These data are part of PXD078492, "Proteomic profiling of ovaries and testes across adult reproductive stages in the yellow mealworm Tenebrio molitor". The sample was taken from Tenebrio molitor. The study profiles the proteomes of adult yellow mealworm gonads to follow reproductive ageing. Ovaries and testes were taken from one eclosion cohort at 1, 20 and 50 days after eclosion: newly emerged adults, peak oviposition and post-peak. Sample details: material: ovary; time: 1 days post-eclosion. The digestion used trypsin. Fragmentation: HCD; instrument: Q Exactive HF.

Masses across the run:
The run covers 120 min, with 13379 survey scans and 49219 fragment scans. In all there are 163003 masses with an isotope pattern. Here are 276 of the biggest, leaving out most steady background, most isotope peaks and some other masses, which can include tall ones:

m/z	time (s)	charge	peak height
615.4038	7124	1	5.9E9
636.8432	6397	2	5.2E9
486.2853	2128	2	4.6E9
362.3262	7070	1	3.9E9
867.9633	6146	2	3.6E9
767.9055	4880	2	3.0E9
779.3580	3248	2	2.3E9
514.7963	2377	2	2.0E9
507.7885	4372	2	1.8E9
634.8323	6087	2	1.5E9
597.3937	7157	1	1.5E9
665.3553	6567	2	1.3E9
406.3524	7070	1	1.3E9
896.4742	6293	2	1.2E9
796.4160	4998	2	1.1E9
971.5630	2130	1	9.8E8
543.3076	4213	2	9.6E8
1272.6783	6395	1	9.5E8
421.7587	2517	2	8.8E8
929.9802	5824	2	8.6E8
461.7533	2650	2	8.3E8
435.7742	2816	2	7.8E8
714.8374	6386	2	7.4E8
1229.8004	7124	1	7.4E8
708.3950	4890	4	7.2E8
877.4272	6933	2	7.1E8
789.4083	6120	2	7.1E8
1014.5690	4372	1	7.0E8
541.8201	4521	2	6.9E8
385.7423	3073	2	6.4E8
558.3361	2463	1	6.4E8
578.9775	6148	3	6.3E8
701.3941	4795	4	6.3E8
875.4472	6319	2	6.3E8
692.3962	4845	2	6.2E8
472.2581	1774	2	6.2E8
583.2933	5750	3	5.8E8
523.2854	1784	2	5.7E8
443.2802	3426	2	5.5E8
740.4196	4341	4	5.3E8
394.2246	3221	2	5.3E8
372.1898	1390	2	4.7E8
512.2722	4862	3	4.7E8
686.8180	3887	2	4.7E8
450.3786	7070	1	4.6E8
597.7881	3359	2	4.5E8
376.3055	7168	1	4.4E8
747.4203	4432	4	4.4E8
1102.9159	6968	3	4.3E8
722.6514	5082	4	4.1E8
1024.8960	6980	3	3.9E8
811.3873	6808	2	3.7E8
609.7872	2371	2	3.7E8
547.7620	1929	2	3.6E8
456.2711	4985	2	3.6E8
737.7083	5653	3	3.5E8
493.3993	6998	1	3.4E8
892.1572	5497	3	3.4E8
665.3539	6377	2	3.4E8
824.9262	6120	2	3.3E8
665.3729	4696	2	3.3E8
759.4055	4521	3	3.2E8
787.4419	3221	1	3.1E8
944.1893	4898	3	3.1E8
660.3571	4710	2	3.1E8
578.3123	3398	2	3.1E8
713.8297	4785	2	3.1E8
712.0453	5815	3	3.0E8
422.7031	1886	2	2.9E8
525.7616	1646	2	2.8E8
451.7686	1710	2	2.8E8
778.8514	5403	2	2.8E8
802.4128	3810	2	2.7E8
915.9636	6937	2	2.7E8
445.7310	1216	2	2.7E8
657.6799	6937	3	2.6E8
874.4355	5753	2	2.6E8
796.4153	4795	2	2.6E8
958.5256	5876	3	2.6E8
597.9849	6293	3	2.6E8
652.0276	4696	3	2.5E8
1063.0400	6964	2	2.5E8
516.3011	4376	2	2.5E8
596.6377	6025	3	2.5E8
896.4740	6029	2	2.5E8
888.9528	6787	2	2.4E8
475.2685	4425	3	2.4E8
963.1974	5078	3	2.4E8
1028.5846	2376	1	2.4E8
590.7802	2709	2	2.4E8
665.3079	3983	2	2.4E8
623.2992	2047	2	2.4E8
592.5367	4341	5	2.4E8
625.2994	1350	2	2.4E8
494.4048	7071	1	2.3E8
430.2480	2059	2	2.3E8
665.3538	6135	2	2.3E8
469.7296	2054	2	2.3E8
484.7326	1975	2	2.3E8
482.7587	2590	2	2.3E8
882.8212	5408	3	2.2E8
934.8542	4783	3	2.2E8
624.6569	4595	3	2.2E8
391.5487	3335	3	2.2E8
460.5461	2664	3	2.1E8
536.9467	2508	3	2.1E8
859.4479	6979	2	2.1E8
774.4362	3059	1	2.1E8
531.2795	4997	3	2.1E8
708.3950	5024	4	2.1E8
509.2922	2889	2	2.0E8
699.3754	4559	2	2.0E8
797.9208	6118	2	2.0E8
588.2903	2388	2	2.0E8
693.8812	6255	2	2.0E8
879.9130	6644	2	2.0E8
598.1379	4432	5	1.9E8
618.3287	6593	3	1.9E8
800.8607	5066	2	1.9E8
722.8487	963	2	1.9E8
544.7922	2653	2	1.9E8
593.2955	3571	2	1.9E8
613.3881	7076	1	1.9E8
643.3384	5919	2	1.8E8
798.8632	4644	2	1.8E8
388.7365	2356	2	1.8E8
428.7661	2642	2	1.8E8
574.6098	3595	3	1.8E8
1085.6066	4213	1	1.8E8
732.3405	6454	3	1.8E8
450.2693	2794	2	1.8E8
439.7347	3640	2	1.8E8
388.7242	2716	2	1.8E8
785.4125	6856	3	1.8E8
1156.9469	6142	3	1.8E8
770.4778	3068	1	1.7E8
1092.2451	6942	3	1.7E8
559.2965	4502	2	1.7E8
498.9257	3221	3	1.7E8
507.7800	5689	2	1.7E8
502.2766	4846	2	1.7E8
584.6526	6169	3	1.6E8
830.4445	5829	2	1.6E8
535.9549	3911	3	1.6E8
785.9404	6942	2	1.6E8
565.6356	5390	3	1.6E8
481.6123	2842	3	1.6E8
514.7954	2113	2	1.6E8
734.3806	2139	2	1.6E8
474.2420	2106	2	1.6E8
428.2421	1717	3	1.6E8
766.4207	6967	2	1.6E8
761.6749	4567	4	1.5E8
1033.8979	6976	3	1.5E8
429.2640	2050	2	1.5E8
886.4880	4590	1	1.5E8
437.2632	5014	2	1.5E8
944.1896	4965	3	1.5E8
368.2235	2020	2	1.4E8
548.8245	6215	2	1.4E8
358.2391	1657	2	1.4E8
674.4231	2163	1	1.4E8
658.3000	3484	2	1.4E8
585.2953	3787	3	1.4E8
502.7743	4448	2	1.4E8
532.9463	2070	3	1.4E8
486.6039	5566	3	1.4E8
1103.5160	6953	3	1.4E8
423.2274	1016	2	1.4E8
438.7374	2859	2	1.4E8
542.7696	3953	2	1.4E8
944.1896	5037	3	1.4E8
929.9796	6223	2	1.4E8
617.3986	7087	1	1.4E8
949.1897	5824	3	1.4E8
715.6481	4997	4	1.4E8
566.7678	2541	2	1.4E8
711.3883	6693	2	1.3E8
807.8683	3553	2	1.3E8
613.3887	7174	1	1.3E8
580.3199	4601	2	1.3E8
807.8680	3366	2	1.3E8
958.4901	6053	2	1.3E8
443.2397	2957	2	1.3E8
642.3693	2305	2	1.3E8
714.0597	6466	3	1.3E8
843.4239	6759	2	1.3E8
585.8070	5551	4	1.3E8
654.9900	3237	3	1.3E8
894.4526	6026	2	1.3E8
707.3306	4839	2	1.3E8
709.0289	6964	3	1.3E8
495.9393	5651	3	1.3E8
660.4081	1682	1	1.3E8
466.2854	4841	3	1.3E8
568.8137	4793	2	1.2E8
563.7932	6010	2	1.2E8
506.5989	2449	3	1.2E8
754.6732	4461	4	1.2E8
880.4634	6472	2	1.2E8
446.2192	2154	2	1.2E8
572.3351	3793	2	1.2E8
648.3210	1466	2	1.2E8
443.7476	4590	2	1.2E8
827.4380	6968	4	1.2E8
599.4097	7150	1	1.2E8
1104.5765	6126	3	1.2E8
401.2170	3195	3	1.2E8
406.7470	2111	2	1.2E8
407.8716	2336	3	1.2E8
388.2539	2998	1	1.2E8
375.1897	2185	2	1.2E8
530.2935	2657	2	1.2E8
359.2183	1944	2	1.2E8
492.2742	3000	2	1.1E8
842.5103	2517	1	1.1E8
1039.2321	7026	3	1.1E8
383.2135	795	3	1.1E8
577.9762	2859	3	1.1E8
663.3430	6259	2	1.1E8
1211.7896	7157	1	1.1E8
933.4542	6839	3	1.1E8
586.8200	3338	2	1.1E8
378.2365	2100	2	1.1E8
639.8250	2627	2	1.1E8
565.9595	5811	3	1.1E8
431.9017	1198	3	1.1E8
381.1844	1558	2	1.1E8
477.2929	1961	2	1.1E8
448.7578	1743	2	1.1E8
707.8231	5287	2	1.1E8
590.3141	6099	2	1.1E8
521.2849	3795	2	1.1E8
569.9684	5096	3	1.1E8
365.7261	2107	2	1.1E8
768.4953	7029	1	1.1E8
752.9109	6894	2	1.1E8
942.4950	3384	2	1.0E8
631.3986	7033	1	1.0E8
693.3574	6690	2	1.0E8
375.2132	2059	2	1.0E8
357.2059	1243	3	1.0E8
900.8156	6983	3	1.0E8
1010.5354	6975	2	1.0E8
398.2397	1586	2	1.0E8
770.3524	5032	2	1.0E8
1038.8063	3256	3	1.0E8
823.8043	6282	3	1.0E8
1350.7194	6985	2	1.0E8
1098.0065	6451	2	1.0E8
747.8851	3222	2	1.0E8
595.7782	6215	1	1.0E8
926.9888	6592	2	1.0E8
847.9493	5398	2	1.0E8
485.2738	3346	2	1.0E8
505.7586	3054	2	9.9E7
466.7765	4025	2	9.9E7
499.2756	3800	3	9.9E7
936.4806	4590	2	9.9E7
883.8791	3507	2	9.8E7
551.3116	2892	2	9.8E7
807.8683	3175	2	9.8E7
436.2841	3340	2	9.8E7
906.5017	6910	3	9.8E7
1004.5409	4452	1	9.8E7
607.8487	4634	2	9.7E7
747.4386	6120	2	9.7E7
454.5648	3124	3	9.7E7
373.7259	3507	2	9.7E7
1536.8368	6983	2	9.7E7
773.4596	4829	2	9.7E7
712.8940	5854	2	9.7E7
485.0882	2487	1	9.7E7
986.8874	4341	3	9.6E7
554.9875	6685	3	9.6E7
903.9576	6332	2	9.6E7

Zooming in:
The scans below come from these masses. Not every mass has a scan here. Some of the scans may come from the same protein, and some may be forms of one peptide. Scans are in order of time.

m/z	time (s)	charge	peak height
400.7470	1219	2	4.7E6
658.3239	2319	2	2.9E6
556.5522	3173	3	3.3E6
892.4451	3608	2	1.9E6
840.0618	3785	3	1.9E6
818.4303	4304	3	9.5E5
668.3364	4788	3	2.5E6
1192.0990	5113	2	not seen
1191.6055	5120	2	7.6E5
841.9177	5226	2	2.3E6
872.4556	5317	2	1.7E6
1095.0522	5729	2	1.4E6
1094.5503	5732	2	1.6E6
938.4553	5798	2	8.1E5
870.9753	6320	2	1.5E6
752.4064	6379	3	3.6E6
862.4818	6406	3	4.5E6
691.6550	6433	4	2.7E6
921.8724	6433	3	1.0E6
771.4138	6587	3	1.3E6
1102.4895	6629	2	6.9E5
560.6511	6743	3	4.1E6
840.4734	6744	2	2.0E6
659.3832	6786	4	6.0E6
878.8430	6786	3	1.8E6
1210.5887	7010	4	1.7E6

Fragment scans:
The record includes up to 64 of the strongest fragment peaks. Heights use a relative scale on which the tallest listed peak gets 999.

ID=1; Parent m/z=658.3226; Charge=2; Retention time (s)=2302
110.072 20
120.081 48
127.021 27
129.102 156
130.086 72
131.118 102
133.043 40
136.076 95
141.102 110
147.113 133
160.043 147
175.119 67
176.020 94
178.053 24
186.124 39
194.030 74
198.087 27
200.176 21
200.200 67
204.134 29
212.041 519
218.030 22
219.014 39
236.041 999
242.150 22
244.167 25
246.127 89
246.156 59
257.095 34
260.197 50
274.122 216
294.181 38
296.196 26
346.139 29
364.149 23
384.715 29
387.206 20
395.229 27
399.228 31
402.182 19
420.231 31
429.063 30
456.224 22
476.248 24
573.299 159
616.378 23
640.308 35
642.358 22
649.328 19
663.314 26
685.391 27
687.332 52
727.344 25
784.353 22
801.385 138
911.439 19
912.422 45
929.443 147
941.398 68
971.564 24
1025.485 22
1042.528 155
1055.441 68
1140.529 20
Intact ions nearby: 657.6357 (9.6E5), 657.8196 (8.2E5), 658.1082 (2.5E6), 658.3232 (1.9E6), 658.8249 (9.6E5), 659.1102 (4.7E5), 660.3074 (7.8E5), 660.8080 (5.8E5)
Plausible peptides:
#1 LC[Carbamidomethyl]IQNNPTEAR (high, 99%)
Peak annotations:
* 133.043 = imm. C(cam)
* 175.119 = y1
* 246.127 = a2
* 246.156 = y2
* 274.122 = b2
* 387.206 = b3
* 402.182 = internal C[Carbamidomethyl]IQ
* 456.224 = y8-H2O 2+
* 476.248 = y4
* 573.299 = y5
* 784.353 = y7-NH3
* 801.385 = y7
* 911.439 = y8-H2O
* 912.422 = y8-NH3
* 929.443 = y8
* 1042.528 = y9

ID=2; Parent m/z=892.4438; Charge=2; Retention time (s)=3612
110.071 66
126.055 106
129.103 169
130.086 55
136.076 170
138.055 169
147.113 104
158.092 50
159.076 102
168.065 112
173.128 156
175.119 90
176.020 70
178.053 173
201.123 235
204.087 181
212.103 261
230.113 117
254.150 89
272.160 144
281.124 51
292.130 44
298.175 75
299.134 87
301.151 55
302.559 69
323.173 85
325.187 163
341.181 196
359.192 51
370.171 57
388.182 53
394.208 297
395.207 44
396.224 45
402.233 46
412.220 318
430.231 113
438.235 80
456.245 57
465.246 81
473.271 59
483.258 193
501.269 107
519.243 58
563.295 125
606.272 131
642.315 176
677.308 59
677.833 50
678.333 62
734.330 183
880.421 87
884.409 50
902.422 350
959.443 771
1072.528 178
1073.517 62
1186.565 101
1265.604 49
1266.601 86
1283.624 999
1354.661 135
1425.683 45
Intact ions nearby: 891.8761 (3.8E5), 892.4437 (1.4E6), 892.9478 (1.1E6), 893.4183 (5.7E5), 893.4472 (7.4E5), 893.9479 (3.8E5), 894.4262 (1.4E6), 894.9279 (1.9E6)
Plausible peptides:
#1 SLASAAPNIGPAGASDQEK (high, 99%)
Peak annotations:
* 129.103 = y1-H2O
* 130.086 = y1-NH3
* 147.113 = y1
* 159.076 = internal AS
* 173.128 = a2
* 201.123 = b2
* 212.103 = internal PN
* 230.113 = internal ASA
* 254.150 = b3-H2O
* 272.160 = b3
* 301.151 = internal ASAA
* 325.187 = internal PNI
* 341.181 = b4-H2O
* 359.192 = b4
* 396.224 = internal APNI
* 402.233 = a5
* 412.220 = b5-H2O
* 430.231 = b5
* 473.271 = a6
* 483.258 = b6-H2O
* 501.269 = b6
* 519.243 = y4
* 606.272 = y5
* 642.315 = y13 2+
* 677.308 = y6
* 677.833 = y14 2+
* 678.333 = y14 2+ iso1
* 734.330 = y7
* 884.409 = y9-H2O
* 902.422 = y9
* 959.443 = y10
* 1072.528 = y11
* 1186.565 = y12
* 1265.604 = y13-H2O
* 1266.601 = y13-NH3
* 1283.624 = y13
* 1354.661 = y14

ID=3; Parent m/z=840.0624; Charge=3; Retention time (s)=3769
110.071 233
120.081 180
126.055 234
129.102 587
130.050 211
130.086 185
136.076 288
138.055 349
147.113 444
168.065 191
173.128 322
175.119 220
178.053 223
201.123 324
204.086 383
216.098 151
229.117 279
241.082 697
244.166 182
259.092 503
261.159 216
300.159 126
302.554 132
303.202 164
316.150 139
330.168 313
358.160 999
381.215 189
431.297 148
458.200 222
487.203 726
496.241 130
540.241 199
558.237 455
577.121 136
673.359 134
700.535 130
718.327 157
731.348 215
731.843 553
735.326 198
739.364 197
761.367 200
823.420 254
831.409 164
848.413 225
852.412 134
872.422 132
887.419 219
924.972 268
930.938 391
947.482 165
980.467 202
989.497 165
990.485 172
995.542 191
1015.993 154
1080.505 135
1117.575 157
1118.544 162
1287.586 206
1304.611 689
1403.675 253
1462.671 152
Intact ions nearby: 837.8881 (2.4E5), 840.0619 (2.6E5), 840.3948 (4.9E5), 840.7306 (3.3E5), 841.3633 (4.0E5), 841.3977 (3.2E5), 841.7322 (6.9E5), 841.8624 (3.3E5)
Plausible peptides: no peptide assigned

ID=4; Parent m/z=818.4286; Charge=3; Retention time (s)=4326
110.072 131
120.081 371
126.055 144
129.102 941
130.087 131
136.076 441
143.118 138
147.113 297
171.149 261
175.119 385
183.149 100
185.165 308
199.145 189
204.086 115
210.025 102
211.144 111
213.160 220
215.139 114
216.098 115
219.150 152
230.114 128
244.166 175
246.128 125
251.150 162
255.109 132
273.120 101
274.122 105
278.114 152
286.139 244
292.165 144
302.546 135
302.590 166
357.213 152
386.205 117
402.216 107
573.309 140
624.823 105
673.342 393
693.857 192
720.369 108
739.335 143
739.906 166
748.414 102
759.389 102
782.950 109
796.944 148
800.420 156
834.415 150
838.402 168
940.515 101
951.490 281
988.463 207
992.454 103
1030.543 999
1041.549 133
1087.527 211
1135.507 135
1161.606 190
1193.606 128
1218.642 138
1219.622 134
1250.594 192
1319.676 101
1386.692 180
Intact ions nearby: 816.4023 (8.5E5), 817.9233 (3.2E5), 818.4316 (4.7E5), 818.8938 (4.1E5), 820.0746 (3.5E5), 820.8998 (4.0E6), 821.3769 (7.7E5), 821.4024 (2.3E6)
Plausible peptides:
#1 YKETLLGQ[Deamidated]AQTGPIIVEHDNPK selected as M+1 (low, 45%)
#2 YKETLLGQAQ[Deamidated]TGPIIVEHDNPK selected as M+1 (low, 40%)
Peak annotations (best match):
* 110.072 = imm. H
* 129.102 = y1-H2O
* 130.087 = y1-NH3
* 136.076 = imm. Y
* 147.113 = y1
* 244.166 = y2
* 292.165 = b2
* 739.335 = y6
* 748.414 = b6
* 838.402 = y7
* 951.490 = y8
* 1161.606 = y10
* 1218.642 = y11
* 1319.676 = y12

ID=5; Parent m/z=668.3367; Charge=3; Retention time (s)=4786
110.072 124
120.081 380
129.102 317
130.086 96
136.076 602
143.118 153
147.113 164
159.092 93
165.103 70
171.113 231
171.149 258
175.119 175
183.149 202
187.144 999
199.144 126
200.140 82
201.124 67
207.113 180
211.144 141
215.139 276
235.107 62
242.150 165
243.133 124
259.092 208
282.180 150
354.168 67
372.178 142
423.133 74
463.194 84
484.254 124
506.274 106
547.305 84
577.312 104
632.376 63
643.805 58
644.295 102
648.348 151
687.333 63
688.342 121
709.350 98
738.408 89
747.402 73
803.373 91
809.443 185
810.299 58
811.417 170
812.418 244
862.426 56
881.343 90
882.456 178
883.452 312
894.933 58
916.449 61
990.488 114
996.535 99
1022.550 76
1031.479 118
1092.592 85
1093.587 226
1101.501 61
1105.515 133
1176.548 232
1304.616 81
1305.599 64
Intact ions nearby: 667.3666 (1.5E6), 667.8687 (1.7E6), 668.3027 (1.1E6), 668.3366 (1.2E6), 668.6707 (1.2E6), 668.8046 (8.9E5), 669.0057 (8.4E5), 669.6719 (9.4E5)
Plausible peptides:
#1 TIEEILQADQDDESLRK (high, 99%)
Peak annotations:
* 129.102 = y1-H2O
* 130.086 = y1-NH3
* 147.113 = y1
* 187.144 = a2
* 200.140 = y3-NH3 2+
* 215.139 = b2
* 354.168 = internal IEE-H2O
* 372.178 = internal IEE
* 632.376 = y5
* 643.805 = y11-H2O 2+
* 644.295 = y11-NH3 2+
* 709.350 = y12 2+
* 747.402 = y6
* 809.443 = b7-H2O
* 862.426 = y7
* 894.933 = y15 2+
* 990.488 = y8
* 1105.515 = y9
* 1176.548 = y10
* 1304.616 = y11
Apparently also in the isolation window: VAAPLAYAAPYAR, charge 2, m/z 667.37; its peaks: b2 171.113, y1 175.119, b3 242.150, y4 506.274, y5 577.312, y6 648.348, y10 1092.592

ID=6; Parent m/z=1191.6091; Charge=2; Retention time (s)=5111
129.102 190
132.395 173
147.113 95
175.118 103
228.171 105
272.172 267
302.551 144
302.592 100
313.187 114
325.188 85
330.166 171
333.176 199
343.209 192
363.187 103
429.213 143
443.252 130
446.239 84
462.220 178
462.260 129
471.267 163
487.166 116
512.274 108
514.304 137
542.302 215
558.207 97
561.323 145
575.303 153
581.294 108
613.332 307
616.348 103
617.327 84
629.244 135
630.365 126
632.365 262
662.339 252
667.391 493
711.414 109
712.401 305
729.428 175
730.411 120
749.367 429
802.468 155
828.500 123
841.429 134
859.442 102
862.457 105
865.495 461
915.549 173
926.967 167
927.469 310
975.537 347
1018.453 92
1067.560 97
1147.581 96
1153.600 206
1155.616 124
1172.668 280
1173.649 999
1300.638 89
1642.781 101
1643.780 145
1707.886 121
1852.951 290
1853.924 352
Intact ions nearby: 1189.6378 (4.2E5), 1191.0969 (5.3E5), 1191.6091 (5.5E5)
Plausible peptides:
#1 STSGPVPINNNFSSNPTPVQAPR selected as M+1 (low, 40%)
#2 STSGPVPIN[Deamidated]NNFSSNPTPVQAPR (very low, 15%)
#3 STSGPVPINN[Deamidated]NFSSNPTPVQAPR (very low, 15%)
#4 STSGPVPINNN[Deamidated]FSSNPTPVQAPR (very low, 10%)
A deamidated peptide is hard to tell from a heavier isotope of the unmodified one.
Peak annotations (best match):
* 175.118 = y1
* 272.172 = y2
* 325.188 = internal PIN
* 343.209 = y3
* 471.267 = y4
* 667.391 = y6
* 865.495 = y8
* 926.967 = y17 2+
* 927.469 = y17 2+ iso1
* 1147.581 = y22 2+
* 1153.600 = y11
* 1642.781 = y15
* 1643.780 = y15 iso1
* 1852.951 = y17

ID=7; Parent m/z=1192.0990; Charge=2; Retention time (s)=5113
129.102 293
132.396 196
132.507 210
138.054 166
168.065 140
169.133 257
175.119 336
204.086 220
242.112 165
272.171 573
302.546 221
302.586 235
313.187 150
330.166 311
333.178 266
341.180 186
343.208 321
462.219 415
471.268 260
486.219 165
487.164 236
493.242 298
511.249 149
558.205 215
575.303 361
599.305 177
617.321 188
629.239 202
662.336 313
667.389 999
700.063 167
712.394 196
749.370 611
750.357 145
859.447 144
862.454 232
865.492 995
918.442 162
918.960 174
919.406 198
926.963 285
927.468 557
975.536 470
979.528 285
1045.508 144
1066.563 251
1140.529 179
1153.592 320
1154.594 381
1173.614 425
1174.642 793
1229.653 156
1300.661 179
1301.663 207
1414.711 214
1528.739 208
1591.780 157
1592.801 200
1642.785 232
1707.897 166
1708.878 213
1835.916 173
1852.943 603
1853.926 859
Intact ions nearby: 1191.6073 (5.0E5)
Plausible peptides:
#1 STSGPVPINNNFSSNPTPVQAPR selected as M+2 (high, 99%)
Peak annotations:
* 175.119 = y1
* 242.112 = internal SGP
* 272.171 = y2
* 341.180 = internal SGPV
* 343.208 = y3
* 471.268 = y4
* 511.249 = b6-H2O
* 667.389 = y6
* 865.492 = y8
* 918.442 = y17-NH3 2+
* 926.963 = y17 2+
* 927.468 = y17 2+ iso1
* 979.528 = y9
* 1066.563 = y10
* 1153.592 = y11
* 1154.594 = y11 iso1
* 1300.661 = y12
* 1301.663 = y12 iso1
* 1414.711 = y13
* 1528.739 = y14
* 1642.785 = y15
* 1835.916 = y17-NH3
* 1852.943 = y17

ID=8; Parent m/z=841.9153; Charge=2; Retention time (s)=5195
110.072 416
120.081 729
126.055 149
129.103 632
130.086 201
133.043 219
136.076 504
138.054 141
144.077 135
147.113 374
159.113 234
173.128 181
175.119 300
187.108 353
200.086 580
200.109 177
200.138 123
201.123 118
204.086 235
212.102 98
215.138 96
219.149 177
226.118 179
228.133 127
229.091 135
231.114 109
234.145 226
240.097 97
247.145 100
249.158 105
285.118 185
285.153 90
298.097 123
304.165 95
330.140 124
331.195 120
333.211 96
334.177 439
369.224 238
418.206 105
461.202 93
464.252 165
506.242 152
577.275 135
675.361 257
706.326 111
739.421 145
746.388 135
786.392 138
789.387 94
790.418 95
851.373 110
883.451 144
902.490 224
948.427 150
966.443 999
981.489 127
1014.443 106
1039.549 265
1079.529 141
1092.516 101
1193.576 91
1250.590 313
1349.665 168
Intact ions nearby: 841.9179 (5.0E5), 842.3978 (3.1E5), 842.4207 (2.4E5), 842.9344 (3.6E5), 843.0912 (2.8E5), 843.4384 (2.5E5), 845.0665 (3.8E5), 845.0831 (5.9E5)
Plausible peptides:
#1 SVFVGNIPYEATEEK (high, 99%)
Peak annotations:
* 120.081 = imm. F
* 129.103 = y1-H2O
* 130.086 = y1-NH3
* 136.076 = imm. Y
* 147.113 = y1
* 159.113 = a2
* 187.108 = b2
* 304.165 = internal FVG
* 334.177 = b3
* 418.206 = internal FVGN
* 461.202 = internal PYEA
* 506.242 = y4
* 577.275 = y5
* 706.326 = y6
* 789.387 = y14-H2O 2+
* 851.373 = y7-H2O
* 948.427 = y8-H2O
* 966.443 = y8
* 1079.529 = y9
* 1193.576 = y10
* 1250.590 = y11
* 1349.665 = y12

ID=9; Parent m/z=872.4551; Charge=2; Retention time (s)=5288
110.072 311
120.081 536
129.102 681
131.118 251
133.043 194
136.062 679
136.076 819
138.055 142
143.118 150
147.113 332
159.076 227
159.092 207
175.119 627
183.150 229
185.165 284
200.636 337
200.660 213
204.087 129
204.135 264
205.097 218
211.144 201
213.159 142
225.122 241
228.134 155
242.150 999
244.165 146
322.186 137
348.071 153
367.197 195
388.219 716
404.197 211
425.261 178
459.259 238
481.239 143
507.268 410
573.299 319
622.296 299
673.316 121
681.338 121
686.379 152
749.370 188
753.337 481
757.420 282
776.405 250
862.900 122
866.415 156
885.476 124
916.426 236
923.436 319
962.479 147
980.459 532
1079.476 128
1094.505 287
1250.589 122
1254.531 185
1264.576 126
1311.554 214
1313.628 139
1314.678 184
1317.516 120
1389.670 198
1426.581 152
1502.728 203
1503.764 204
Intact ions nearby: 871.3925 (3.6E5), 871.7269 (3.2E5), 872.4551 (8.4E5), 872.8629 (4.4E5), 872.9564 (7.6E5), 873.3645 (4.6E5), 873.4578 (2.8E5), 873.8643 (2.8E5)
Plausible peptides:
#1 IQLGSSSWQALNAPSGK (high, 99%)
Peak annotations:
* 129.102 = y1-H2O
* 147.113 = y1
* 159.092 = imm. W
* 204.135 = y2
* 225.122 = b2-NH3
* 242.150 = b2
* 388.219 = y4
* 459.259 = y5
* 573.299 = y6
* 686.379 = y7
* 757.420 = y8
* 885.476 = y9
* 1389.670 = y14

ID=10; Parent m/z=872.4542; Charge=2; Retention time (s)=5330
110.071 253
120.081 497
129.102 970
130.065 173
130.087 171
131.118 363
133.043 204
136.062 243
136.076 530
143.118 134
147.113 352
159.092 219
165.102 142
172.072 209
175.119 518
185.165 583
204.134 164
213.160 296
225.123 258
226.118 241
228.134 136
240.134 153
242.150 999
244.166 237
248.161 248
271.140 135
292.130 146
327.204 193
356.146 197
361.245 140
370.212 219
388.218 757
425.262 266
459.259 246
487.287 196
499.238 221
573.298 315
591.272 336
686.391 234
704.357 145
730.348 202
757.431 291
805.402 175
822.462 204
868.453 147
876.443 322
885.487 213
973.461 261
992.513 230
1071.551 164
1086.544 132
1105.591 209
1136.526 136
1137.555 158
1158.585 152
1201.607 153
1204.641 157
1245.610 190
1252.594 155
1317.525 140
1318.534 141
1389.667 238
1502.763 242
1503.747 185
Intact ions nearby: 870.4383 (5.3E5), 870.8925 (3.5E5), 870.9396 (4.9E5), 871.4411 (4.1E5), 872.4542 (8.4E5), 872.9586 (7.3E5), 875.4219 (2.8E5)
The same precursor as scan 9. Recurring here: that scan's y2, y4, y5, y6, y7, y8, y9 and y14.
Plausible peptides:
#1 IQLGSSSWQALNAPSGK (high, 99%)
Peak annotations:
* 129.102 = y1-H2O
* 130.087 = y1-NH3
* 147.113 = y1
* 159.092 = imm. W
* 204.134 = y2
* 225.123 = b2-NH3
* 242.150 = b2
* 370.212 = y4-H2O
* 388.218 = y4
* 459.259 = y5
* 573.298 = y6
* 686.391 = y7
* 757.431 = y8
* 868.453 = y9-NH3
* 885.487 = y9
* 1071.551 = y10
* 1158.585 = y11
* 1245.610 = y12
* 1389.667 = y14
* 1502.763 = y15

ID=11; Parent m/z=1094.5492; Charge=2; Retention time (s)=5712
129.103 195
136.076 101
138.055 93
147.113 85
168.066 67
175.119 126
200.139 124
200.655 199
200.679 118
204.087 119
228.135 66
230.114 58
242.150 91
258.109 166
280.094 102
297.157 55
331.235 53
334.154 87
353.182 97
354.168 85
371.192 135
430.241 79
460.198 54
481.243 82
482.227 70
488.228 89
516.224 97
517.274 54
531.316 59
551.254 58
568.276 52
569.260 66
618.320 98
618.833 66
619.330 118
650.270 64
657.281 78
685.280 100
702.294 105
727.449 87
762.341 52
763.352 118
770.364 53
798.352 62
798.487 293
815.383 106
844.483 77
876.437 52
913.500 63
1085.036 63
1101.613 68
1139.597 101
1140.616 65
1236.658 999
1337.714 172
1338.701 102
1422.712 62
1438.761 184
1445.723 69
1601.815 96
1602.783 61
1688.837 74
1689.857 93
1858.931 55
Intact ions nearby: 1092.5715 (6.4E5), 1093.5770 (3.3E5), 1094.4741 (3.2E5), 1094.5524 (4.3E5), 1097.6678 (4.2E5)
Plausible peptides:
#1 QEIQSYTTPPEDAPTGLLAR selected as M+1 (high, 99%)
Peak annotations:
* 136.076 = imm. Y
* 175.119 = y1
* 230.114 = a2
* 242.150 = internal IQ
* 258.109 = b2
* 353.182 = b3-H2O
* 354.168 = b3-NH3
* 371.192 = b3
* 481.243 = b4-H2O
* 482.227 = b4-NH3
* 568.276 = b5-H2O
* 569.260 = b5-NH3
* 618.833 = y12 2+
* 619.330 = y12 2+ iso1
* 727.449 = y7
* 798.487 = y8
* 913.500 = y9
* 1085.036 = p-H2O 2+
* 1139.597 = y11
* 1236.658 = y12
* 1337.714 = y13
* 1438.761 = y14
* 1601.815 = y15
* 1688.837 = y16

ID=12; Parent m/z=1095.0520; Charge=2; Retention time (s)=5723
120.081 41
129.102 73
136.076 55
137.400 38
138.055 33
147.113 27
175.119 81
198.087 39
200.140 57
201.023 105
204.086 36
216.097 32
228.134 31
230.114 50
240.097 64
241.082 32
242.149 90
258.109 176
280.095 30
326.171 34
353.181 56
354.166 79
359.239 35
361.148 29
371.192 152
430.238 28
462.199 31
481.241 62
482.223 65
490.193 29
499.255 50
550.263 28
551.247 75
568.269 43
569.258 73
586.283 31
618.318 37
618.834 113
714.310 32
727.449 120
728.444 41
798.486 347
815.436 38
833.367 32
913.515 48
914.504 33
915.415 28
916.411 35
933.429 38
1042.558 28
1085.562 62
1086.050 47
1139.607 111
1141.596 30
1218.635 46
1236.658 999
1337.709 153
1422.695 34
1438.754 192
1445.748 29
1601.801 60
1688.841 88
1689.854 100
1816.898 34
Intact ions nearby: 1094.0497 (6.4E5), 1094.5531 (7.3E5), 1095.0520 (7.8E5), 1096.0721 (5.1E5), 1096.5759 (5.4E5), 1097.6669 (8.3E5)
Plausible peptides:
#1 QEIQSYTTPPEDAPTGLLAR selected as M+2 (high, 99%)
Peak annotations:
* 136.076 = imm. Y
* 175.119 = y1
* 198.087 = internal QS-H2O
* 216.097 = internal QS
* 230.114 = a2
* 240.097 = b2-H2O
* 241.082 = b2-NH3
* 242.149 = internal IQ
* 258.109 = b2
* 353.181 = b3-H2O
* 354.166 = b3-NH3
* 359.239 = y3
* 371.192 = b3
* 481.241 = b4-H2O
* 482.223 = b4-NH3
* 499.255 = b4
* 568.269 = b5-H2O
* 569.258 = b5-NH3
* 586.283 = b5
* 618.834 = y12 2+
* 727.449 = y7
* 798.486 = y8
* 833.367 = b7-NH3
* 913.515 = y9
* 933.429 = b8-H2O
* 1042.558 = y10
* 1139.607 = y11
* 1218.635 = y12-H2O
* 1236.658 = y12
* 1337.709 = y13
* 1438.754 = y14
* 1601.801 = y15
* 1688.841 = y16
* 1689.854 = y16 iso1
* 1816.898 = y17

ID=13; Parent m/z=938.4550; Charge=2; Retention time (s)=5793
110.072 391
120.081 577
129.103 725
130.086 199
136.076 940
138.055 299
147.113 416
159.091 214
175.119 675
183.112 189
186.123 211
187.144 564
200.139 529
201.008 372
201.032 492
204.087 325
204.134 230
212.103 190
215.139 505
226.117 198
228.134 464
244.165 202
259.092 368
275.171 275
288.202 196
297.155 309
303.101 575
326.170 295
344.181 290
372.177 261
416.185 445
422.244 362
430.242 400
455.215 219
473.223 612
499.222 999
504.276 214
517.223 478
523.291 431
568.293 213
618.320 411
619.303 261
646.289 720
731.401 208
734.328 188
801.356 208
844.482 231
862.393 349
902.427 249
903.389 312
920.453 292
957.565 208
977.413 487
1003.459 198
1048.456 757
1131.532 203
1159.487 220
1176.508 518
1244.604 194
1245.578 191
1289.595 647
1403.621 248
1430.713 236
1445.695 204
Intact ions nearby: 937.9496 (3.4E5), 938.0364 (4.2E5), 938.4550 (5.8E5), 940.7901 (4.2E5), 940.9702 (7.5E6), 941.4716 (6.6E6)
Plausible peptides:
#1 TIEEILQADQDDESLR selected as M+1 (high, 99%)
Peak annotations:
* 175.119 = y1
* 187.144 = a2
* 215.139 = b2
* 288.202 = y2
* 326.170 = b3-H2O
* 344.181 = b3
* 372.177 = internal IEE
* 455.215 = b4-H2O
* 473.223 = b4
* 504.276 = y4
* 568.293 = b5-H2O
* 619.303 = y5
* 734.328 = y6
* 862.393 = y7
* 977.413 = y8
* 1048.456 = y9
* 1159.487 = y10-NH3
* 1176.508 = y10
* 1289.595 = y11

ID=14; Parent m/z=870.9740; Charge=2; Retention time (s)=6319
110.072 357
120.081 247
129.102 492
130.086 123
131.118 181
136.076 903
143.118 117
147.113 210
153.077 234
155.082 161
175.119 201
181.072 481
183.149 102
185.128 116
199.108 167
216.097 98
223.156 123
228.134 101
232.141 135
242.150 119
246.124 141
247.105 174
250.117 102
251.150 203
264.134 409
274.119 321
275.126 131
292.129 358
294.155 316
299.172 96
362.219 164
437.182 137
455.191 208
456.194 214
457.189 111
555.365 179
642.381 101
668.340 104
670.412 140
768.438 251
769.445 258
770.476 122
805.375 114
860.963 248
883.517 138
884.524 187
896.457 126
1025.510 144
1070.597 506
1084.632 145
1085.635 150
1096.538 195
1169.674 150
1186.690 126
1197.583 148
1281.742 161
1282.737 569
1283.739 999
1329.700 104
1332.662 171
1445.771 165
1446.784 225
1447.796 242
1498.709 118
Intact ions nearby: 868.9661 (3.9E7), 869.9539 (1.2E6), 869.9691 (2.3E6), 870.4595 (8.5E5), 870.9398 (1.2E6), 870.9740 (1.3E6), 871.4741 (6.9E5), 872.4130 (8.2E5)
Plausible peptides:
#1 LALNC[Carbamidomethyl]VGGQNALEILR (fairly high, 90%)
Peak annotations:
* 175.119 = y1
* 185.128 = b2
* 1070.597 = y10
* 1169.674 = y11
* 1329.700 = y12

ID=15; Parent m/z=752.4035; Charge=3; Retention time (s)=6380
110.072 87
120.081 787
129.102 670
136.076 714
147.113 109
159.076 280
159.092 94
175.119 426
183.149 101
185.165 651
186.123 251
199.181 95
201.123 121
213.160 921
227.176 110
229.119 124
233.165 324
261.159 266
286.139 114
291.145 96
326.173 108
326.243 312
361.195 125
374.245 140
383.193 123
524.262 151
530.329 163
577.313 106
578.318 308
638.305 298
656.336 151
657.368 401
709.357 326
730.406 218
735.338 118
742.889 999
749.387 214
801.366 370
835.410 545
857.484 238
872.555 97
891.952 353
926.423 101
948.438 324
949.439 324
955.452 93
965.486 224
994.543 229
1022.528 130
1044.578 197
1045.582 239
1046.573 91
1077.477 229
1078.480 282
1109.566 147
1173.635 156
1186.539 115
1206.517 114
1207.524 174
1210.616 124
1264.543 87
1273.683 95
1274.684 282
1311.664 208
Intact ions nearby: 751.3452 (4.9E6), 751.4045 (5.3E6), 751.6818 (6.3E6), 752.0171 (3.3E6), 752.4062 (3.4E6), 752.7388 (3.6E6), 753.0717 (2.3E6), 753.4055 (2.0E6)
Plausible peptides:
#1 VLLFLGDSVTTDHISPAGSIGR (high, 99%)
Peak annotations:
* 110.072 = imm. H
* 120.081 = imm. F
* 175.119 = y1
* 185.165 = a2
* 213.160 = b2
* 286.139 = internal LGD
* 326.243 = b3
* 374.245 = internal LLF
* 656.336 = y13 2+
* 657.368 = y7
* 749.387 = y15 2+
* 835.410 = y17 2+
* 857.484 = y9
* 891.952 = y18 2+
* 965.486 = y19 2+
* 994.543 = y10
* 1109.566 = y11
* 1210.616 = y12
* 1311.664 = y13

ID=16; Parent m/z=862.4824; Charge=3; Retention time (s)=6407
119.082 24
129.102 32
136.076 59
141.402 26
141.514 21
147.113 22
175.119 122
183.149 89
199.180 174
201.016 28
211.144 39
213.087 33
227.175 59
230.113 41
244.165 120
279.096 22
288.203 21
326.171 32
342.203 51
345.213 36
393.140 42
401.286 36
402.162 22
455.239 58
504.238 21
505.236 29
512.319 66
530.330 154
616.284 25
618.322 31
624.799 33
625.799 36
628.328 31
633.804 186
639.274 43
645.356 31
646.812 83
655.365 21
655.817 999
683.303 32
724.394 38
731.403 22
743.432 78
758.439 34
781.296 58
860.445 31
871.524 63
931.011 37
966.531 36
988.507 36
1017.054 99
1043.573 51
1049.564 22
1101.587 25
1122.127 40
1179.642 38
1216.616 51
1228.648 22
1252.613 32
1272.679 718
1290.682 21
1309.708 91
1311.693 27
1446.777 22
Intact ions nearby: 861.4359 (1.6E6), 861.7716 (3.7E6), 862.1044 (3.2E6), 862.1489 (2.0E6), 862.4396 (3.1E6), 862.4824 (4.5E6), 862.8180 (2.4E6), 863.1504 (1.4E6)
Plausible peptides:
#1 IIDPITASTLLHPQNQVPSTLTPK selected as M+1 (fairly high, 90%)
Peak annotations:
* 129.102 = y1-H2O
* 147.113 = y1
* 199.180 = a2
* 227.175 = b2
* 244.165 = y2
* 342.203 = b3
* 345.213 = y3
* 655.365 = y12 2+
* 743.432 = y7
* 931.011 = y17 2+
* 966.531 = y18 2+
* 1017.054 = y19 2+
* 1122.127 = y21 2+
* 1179.642 = y22 2+
* 1309.708 = y12
* 1446.777 = y13

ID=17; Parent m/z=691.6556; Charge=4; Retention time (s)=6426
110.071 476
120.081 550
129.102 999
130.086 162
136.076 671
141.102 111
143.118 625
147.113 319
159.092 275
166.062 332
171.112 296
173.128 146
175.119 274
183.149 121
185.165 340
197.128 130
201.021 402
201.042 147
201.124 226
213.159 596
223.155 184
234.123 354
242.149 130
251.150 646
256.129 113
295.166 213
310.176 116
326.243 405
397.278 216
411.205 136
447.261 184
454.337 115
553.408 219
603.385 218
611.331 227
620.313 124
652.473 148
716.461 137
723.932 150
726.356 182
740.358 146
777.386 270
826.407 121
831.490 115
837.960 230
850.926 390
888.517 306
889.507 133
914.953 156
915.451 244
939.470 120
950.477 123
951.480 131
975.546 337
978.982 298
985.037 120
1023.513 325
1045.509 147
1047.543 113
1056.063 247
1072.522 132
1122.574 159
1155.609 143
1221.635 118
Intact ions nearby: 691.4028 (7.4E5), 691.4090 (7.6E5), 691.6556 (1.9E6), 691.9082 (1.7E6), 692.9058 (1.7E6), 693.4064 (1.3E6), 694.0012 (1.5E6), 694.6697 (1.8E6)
Plausible peptides:
#1 KLVLVVPDRPEISLDLSGDLSQLKK selected as M+1 (fairly high, 90%)
Peak annotations:
* 129.102 = y1-H2O
* 130.086 = y1-NH3
* 147.113 = y1
* 454.337 = b4
* 553.408 = b5
* 603.385 = y5
* 652.473 = b6
* 716.461 = y6
* 723.932 = b13 2+
* 831.490 = y7
* 888.517 = y8
* 975.546 = y9
* 1047.543 = y19-NH3 2+
* 1056.063 = y19 2+

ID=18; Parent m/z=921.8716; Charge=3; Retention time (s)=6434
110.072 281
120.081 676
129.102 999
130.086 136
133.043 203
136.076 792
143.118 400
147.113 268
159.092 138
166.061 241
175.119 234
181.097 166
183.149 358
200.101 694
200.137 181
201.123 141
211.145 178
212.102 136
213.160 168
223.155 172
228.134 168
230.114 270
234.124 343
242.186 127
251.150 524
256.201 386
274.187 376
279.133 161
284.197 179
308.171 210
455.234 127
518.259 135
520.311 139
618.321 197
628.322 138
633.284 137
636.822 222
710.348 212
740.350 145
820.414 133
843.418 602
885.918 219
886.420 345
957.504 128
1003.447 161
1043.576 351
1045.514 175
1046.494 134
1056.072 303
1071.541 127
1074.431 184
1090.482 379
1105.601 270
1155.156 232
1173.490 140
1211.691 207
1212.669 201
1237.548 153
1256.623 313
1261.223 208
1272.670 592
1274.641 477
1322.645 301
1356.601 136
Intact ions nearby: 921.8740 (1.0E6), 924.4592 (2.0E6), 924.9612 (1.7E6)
Plausible peptides:
#1 KLVLVVPDRPEISLDLSGDLSQLKK selected as M+1 (medium, 65%)
Peak annotations:
* 129.102 = y1-H2O
* 130.086 = y1-NH3
* 147.113 = y1
* 242.186 = b2
* 1056.072 = y19 2+
* 1105.601 = y20 2+
* 1155.156 = y21 2+
* 1211.691 = y22 2+
* 1261.223 = y23 2+

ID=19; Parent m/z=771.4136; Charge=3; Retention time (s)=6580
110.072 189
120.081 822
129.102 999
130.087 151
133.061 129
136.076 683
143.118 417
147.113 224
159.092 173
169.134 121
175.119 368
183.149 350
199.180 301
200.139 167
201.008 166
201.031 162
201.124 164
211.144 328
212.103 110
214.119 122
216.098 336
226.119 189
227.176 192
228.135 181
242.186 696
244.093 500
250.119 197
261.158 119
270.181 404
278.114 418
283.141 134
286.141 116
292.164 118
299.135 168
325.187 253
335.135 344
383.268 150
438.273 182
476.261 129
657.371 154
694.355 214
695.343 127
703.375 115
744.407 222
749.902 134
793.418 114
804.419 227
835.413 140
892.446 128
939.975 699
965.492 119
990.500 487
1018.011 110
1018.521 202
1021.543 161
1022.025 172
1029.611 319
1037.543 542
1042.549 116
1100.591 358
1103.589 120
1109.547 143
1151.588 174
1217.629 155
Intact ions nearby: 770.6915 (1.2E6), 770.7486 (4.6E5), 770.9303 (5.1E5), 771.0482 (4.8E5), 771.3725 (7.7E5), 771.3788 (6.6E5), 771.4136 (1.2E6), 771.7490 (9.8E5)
Plausible peptides:
#1 [Carbamidomethyl]-VLLFLGDSVTTDHISPAGSIGR (very low, 35%)
Peak annotations:
* 110.072 = imm. H
* 120.081 = imm. F
* 129.102 = a1
* 175.119 = y1
* 216.098 = internal AGS
* 226.119 = internal PAG
* 242.186 = a2
* 270.181 = b2
* 286.141 = internal LGD
* 383.268 = b3
* 657.371 = y7
* 744.407 = y8
* 835.413 = y17 2+
* 965.492 = y19 2+
* 1022.025 = y20 2+

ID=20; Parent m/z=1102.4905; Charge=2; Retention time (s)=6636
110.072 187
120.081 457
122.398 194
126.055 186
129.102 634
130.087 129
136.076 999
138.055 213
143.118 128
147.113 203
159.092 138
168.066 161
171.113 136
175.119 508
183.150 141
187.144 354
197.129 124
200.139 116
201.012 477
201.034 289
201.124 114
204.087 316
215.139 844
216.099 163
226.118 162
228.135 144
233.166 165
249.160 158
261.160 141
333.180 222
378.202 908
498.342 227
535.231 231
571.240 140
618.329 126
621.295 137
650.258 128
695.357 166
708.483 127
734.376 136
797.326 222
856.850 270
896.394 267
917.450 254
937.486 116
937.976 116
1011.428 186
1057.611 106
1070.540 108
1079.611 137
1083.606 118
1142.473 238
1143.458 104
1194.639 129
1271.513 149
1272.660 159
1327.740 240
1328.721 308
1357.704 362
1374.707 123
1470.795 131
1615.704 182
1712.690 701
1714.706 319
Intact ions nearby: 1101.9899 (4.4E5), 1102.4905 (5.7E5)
Plausible peptides:
#1 TLYLPTNEEMDVFDC[Carbamidomethyl]AER selected as M+1 (high, 99%)
Peak annotations:
* 120.081 = imm. F
* 136.076 = imm. Y
* 175.119 = y1
* 187.144 = a2
* 197.129 = b2-H2O
* 215.139 = b2
* 216.099 = internal TN
* 378.202 = b3
* 535.231 = y4
* 571.240 = internal PTNEE
* 650.258 = y5
* 797.326 = y6
* 856.850 = y14 2+
* 896.394 = y7
* 1011.428 = y8
* 1142.473 = y9
* 1271.513 = y10
* 1712.690 = y14

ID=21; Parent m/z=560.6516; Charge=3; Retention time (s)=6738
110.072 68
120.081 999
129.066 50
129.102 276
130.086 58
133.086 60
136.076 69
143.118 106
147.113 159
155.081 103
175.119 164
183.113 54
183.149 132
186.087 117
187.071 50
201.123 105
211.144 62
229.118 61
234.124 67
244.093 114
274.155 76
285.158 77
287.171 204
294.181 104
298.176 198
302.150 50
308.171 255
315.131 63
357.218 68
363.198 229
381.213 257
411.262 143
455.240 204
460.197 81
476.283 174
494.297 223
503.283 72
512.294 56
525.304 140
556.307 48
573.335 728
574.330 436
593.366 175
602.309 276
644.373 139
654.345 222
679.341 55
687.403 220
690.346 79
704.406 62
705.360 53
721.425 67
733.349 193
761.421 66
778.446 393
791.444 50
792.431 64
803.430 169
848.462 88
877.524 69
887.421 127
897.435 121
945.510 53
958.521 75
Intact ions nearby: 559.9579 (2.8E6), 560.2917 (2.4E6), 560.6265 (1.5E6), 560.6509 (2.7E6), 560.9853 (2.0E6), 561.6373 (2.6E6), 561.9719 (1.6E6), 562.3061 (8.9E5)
Plausible peptides:
#1 LKDIFGEVGQVLSFK (high, 99%)
Peak annotations:
* 120.081 = imm. F
* 129.102 = y1-H2O
* 130.086 = y1-NH3
* 147.113 = y1
* 285.158 = internal VGQ
* 294.181 = y2
* 357.218 = b3
* 381.213 = y3
* 476.283 = y4-H2O
* 494.297 = y4
* 593.366 = y5
* 721.425 = y6
* 761.421 = y7-NH3
* 778.446 = y7
* 803.430 = b7

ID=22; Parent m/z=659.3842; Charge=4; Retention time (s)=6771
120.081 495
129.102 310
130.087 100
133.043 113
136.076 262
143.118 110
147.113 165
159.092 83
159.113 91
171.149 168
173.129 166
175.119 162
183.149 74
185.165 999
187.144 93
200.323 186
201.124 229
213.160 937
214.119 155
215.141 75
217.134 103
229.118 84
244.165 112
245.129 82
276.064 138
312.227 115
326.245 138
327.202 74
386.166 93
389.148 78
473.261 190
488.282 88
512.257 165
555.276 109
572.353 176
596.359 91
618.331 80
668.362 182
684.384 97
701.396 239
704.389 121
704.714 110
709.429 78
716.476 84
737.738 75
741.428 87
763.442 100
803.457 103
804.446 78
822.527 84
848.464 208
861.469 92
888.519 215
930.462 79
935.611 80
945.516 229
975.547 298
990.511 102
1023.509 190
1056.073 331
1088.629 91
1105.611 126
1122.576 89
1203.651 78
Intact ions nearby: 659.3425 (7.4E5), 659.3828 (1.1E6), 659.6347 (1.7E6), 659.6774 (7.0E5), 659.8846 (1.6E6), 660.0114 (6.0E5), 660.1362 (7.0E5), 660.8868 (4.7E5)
Plausible peptides:
#1 LVLVVPDRPEISLDLSGDLSQLKK (fairly high, 90%)
Peak annotations:
* 129.102 = y1-H2O
* 130.087 = y1-NH3
* 147.113 = y1
* 185.165 = a2
* 213.160 = b2
* 312.227 = internal VLV
* 326.245 = b3
* 488.282 = y9 2+
* 704.389 = y19 3+
* 716.476 = y6
* 888.519 = y8
* 975.547 = y9
* 1056.073 = y19 2+
* 1088.629 = y10
* 1105.611 = y20 2+
* 1203.651 = y11
Apparently also in the isolation window: TPVEQIFDTPFEAQVVR, charge 3, m/z 659.34; its peaks: y1 175.119, b5 555.276, y5 572.353, b6 668.362, y6 701.396, y7 848.464, b8 930.462, y8 945.516

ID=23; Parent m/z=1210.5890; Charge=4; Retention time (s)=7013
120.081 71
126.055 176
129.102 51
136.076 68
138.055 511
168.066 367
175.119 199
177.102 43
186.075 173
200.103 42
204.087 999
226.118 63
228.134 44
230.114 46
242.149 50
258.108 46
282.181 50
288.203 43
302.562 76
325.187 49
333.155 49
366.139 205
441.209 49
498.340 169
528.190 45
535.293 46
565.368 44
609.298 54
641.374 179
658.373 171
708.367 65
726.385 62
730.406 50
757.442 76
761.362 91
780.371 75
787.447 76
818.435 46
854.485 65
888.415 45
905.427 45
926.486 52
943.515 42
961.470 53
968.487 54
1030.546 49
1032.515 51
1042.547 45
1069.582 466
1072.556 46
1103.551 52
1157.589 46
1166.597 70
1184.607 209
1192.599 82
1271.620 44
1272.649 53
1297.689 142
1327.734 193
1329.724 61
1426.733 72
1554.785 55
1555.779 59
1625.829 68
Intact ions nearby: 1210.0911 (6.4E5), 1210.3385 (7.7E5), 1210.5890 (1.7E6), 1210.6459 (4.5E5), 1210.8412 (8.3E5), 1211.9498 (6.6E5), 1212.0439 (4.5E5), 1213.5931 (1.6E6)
Plausible peptides: no peptide assigned

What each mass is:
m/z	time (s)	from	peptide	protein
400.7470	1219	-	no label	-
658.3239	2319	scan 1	LC[Carbamidomethyl]IQNNPTEAR	RRM domain-containing protein (A0A8J6HGL4)
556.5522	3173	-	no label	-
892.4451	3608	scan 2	SLASAAPNIGPAGASDQEK	RRM domain-containing protein (A0A8J6HGL4)
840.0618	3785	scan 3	no label	-
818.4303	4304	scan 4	YKETLLGQ[Deamidated]AQTGPIIVEHDNPK selected as M+1 (uncertain)	Rho GDP-dissociation inhibitor 3 (A0A8J6HAT9)
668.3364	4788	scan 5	TIEEILQADQDDESLRK	Rho GDP-dissociation inhibitor 3 (A0A8J6HAT9)
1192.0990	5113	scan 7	STSGPVPINNNFSSNPTPVQAPR selected as M+2	RRM domain-containing protein (A0A8J6HGL4)
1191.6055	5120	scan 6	STSGPVPINNNFSSNPTPVQAPR selected as M+1 (uncertain)	RRM domain-containing protein (A0A8J6HGL4)
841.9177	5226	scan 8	SVFVGNIPYEATEEK	RRM domain-containing protein (A0A8J6HGL4)
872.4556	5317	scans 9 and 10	IQLGSSSWQALNAPSGK	Iron-responsive element-binding protein 1 (A0A8J6H713)
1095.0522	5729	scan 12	QEIQSYTTPPEDAPTGLLAR selected as M+2	Rho GDP-dissociation inhibitor 3 (A0A8J6HAT9)
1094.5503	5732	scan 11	QEIQSYTTPPEDAPTGLLAR selected as M+1	Rho GDP-dissociation inhibitor 3 (A0A8J6HAT9)
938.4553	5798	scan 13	TIEEILQADQDDESLR selected as M+1	Rho GDP-dissociation inhibitor 3 (A0A8J6HAT9)
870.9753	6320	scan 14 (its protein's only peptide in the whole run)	LALNC[Carbamidomethyl]VGGQNALEILR	Enoyl-[acyl-carrier-protein] reductase, mitochondrial (A0A8J6L900) (rests on one peptide)
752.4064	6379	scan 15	VLLFLGDSVTTDHISPAGSIGR	Iron-responsive element-binding protein 1 (A0A8J6H713)
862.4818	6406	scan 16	IIDPITASTLLHPQNQVPSTLTPK selected as M+1	RRM domain-containing protein (A0A8J6HGL4)
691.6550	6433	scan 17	KLVLVVPDRPEISLDLSGDLSQLKK selected as M+1	Rho GDP-dissociation inhibitor 3 (A0A8J6HAT9)
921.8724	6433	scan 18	KLVLVVPDRPEISLDLSGDLSQLKK selected as M+1 (uncertain)	Rho GDP-dissociation inhibitor 3 (A0A8J6HAT9), if the peptide is right
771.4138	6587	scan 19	[Carbamidomethyl]-VLLFLGDSVTTDHISPAGSIGR (only a guess)	Iron-responsive element-binding protein 1 (A0A8J6H713), if the peptide is right
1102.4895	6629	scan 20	TLYLPTNEEMDVFDC[Carbamidomethyl]AER selected as M+1	Iron-responsive element-binding protein 1 (A0A8J6H713)
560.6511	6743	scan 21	LKDIFGEVGQVLSFK	RRM domain-containing protein (A0A8J6HGL4)
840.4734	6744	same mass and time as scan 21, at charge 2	LKDIFGEVGQVLSFK	RRM domain-containing protein (A0A8J6HGL4)
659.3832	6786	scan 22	LVLVVPDRPEISLDLSGDLSQLKK	Rho GDP-dissociation inhibitor 3 (A0A8J6HAT9)
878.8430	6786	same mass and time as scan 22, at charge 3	LVLVVPDRPEISLDLSGDLSQLKK	Rho GDP-dissociation inhibitor 3 (A0A8J6HAT9)
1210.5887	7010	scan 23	no label	-

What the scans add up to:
- Scans 1, 2, 6, 7, 8, 16 and 21: 6 peptides of RRM domain-containing protein (GEV33_008771, A0A8J6HGL4). These scans cover residues 15-44, 146-156, 178-201, 204-226 and 364-382 of its 421 residues.
- Scans 4, 5, 11, 12, 13, 17 and 22: 6 peptides of Rho GDP-dissociation inhibitor 3 (GEV33_007427, A0A8J6HAT9). These scans cover residues 27-65, 71-95 and 149-168 of its 200 residues. Scan 18 may belong here too.
- Scans 9, 10, 15 and 20: 3 peptides of Iron-responsive element-binding protein 1 (GEV33_009660, A0A8J6H713). These scans cover residues 171-187, 222-243 and 296-313 of its 444 residues. Scan 19 may belong here too.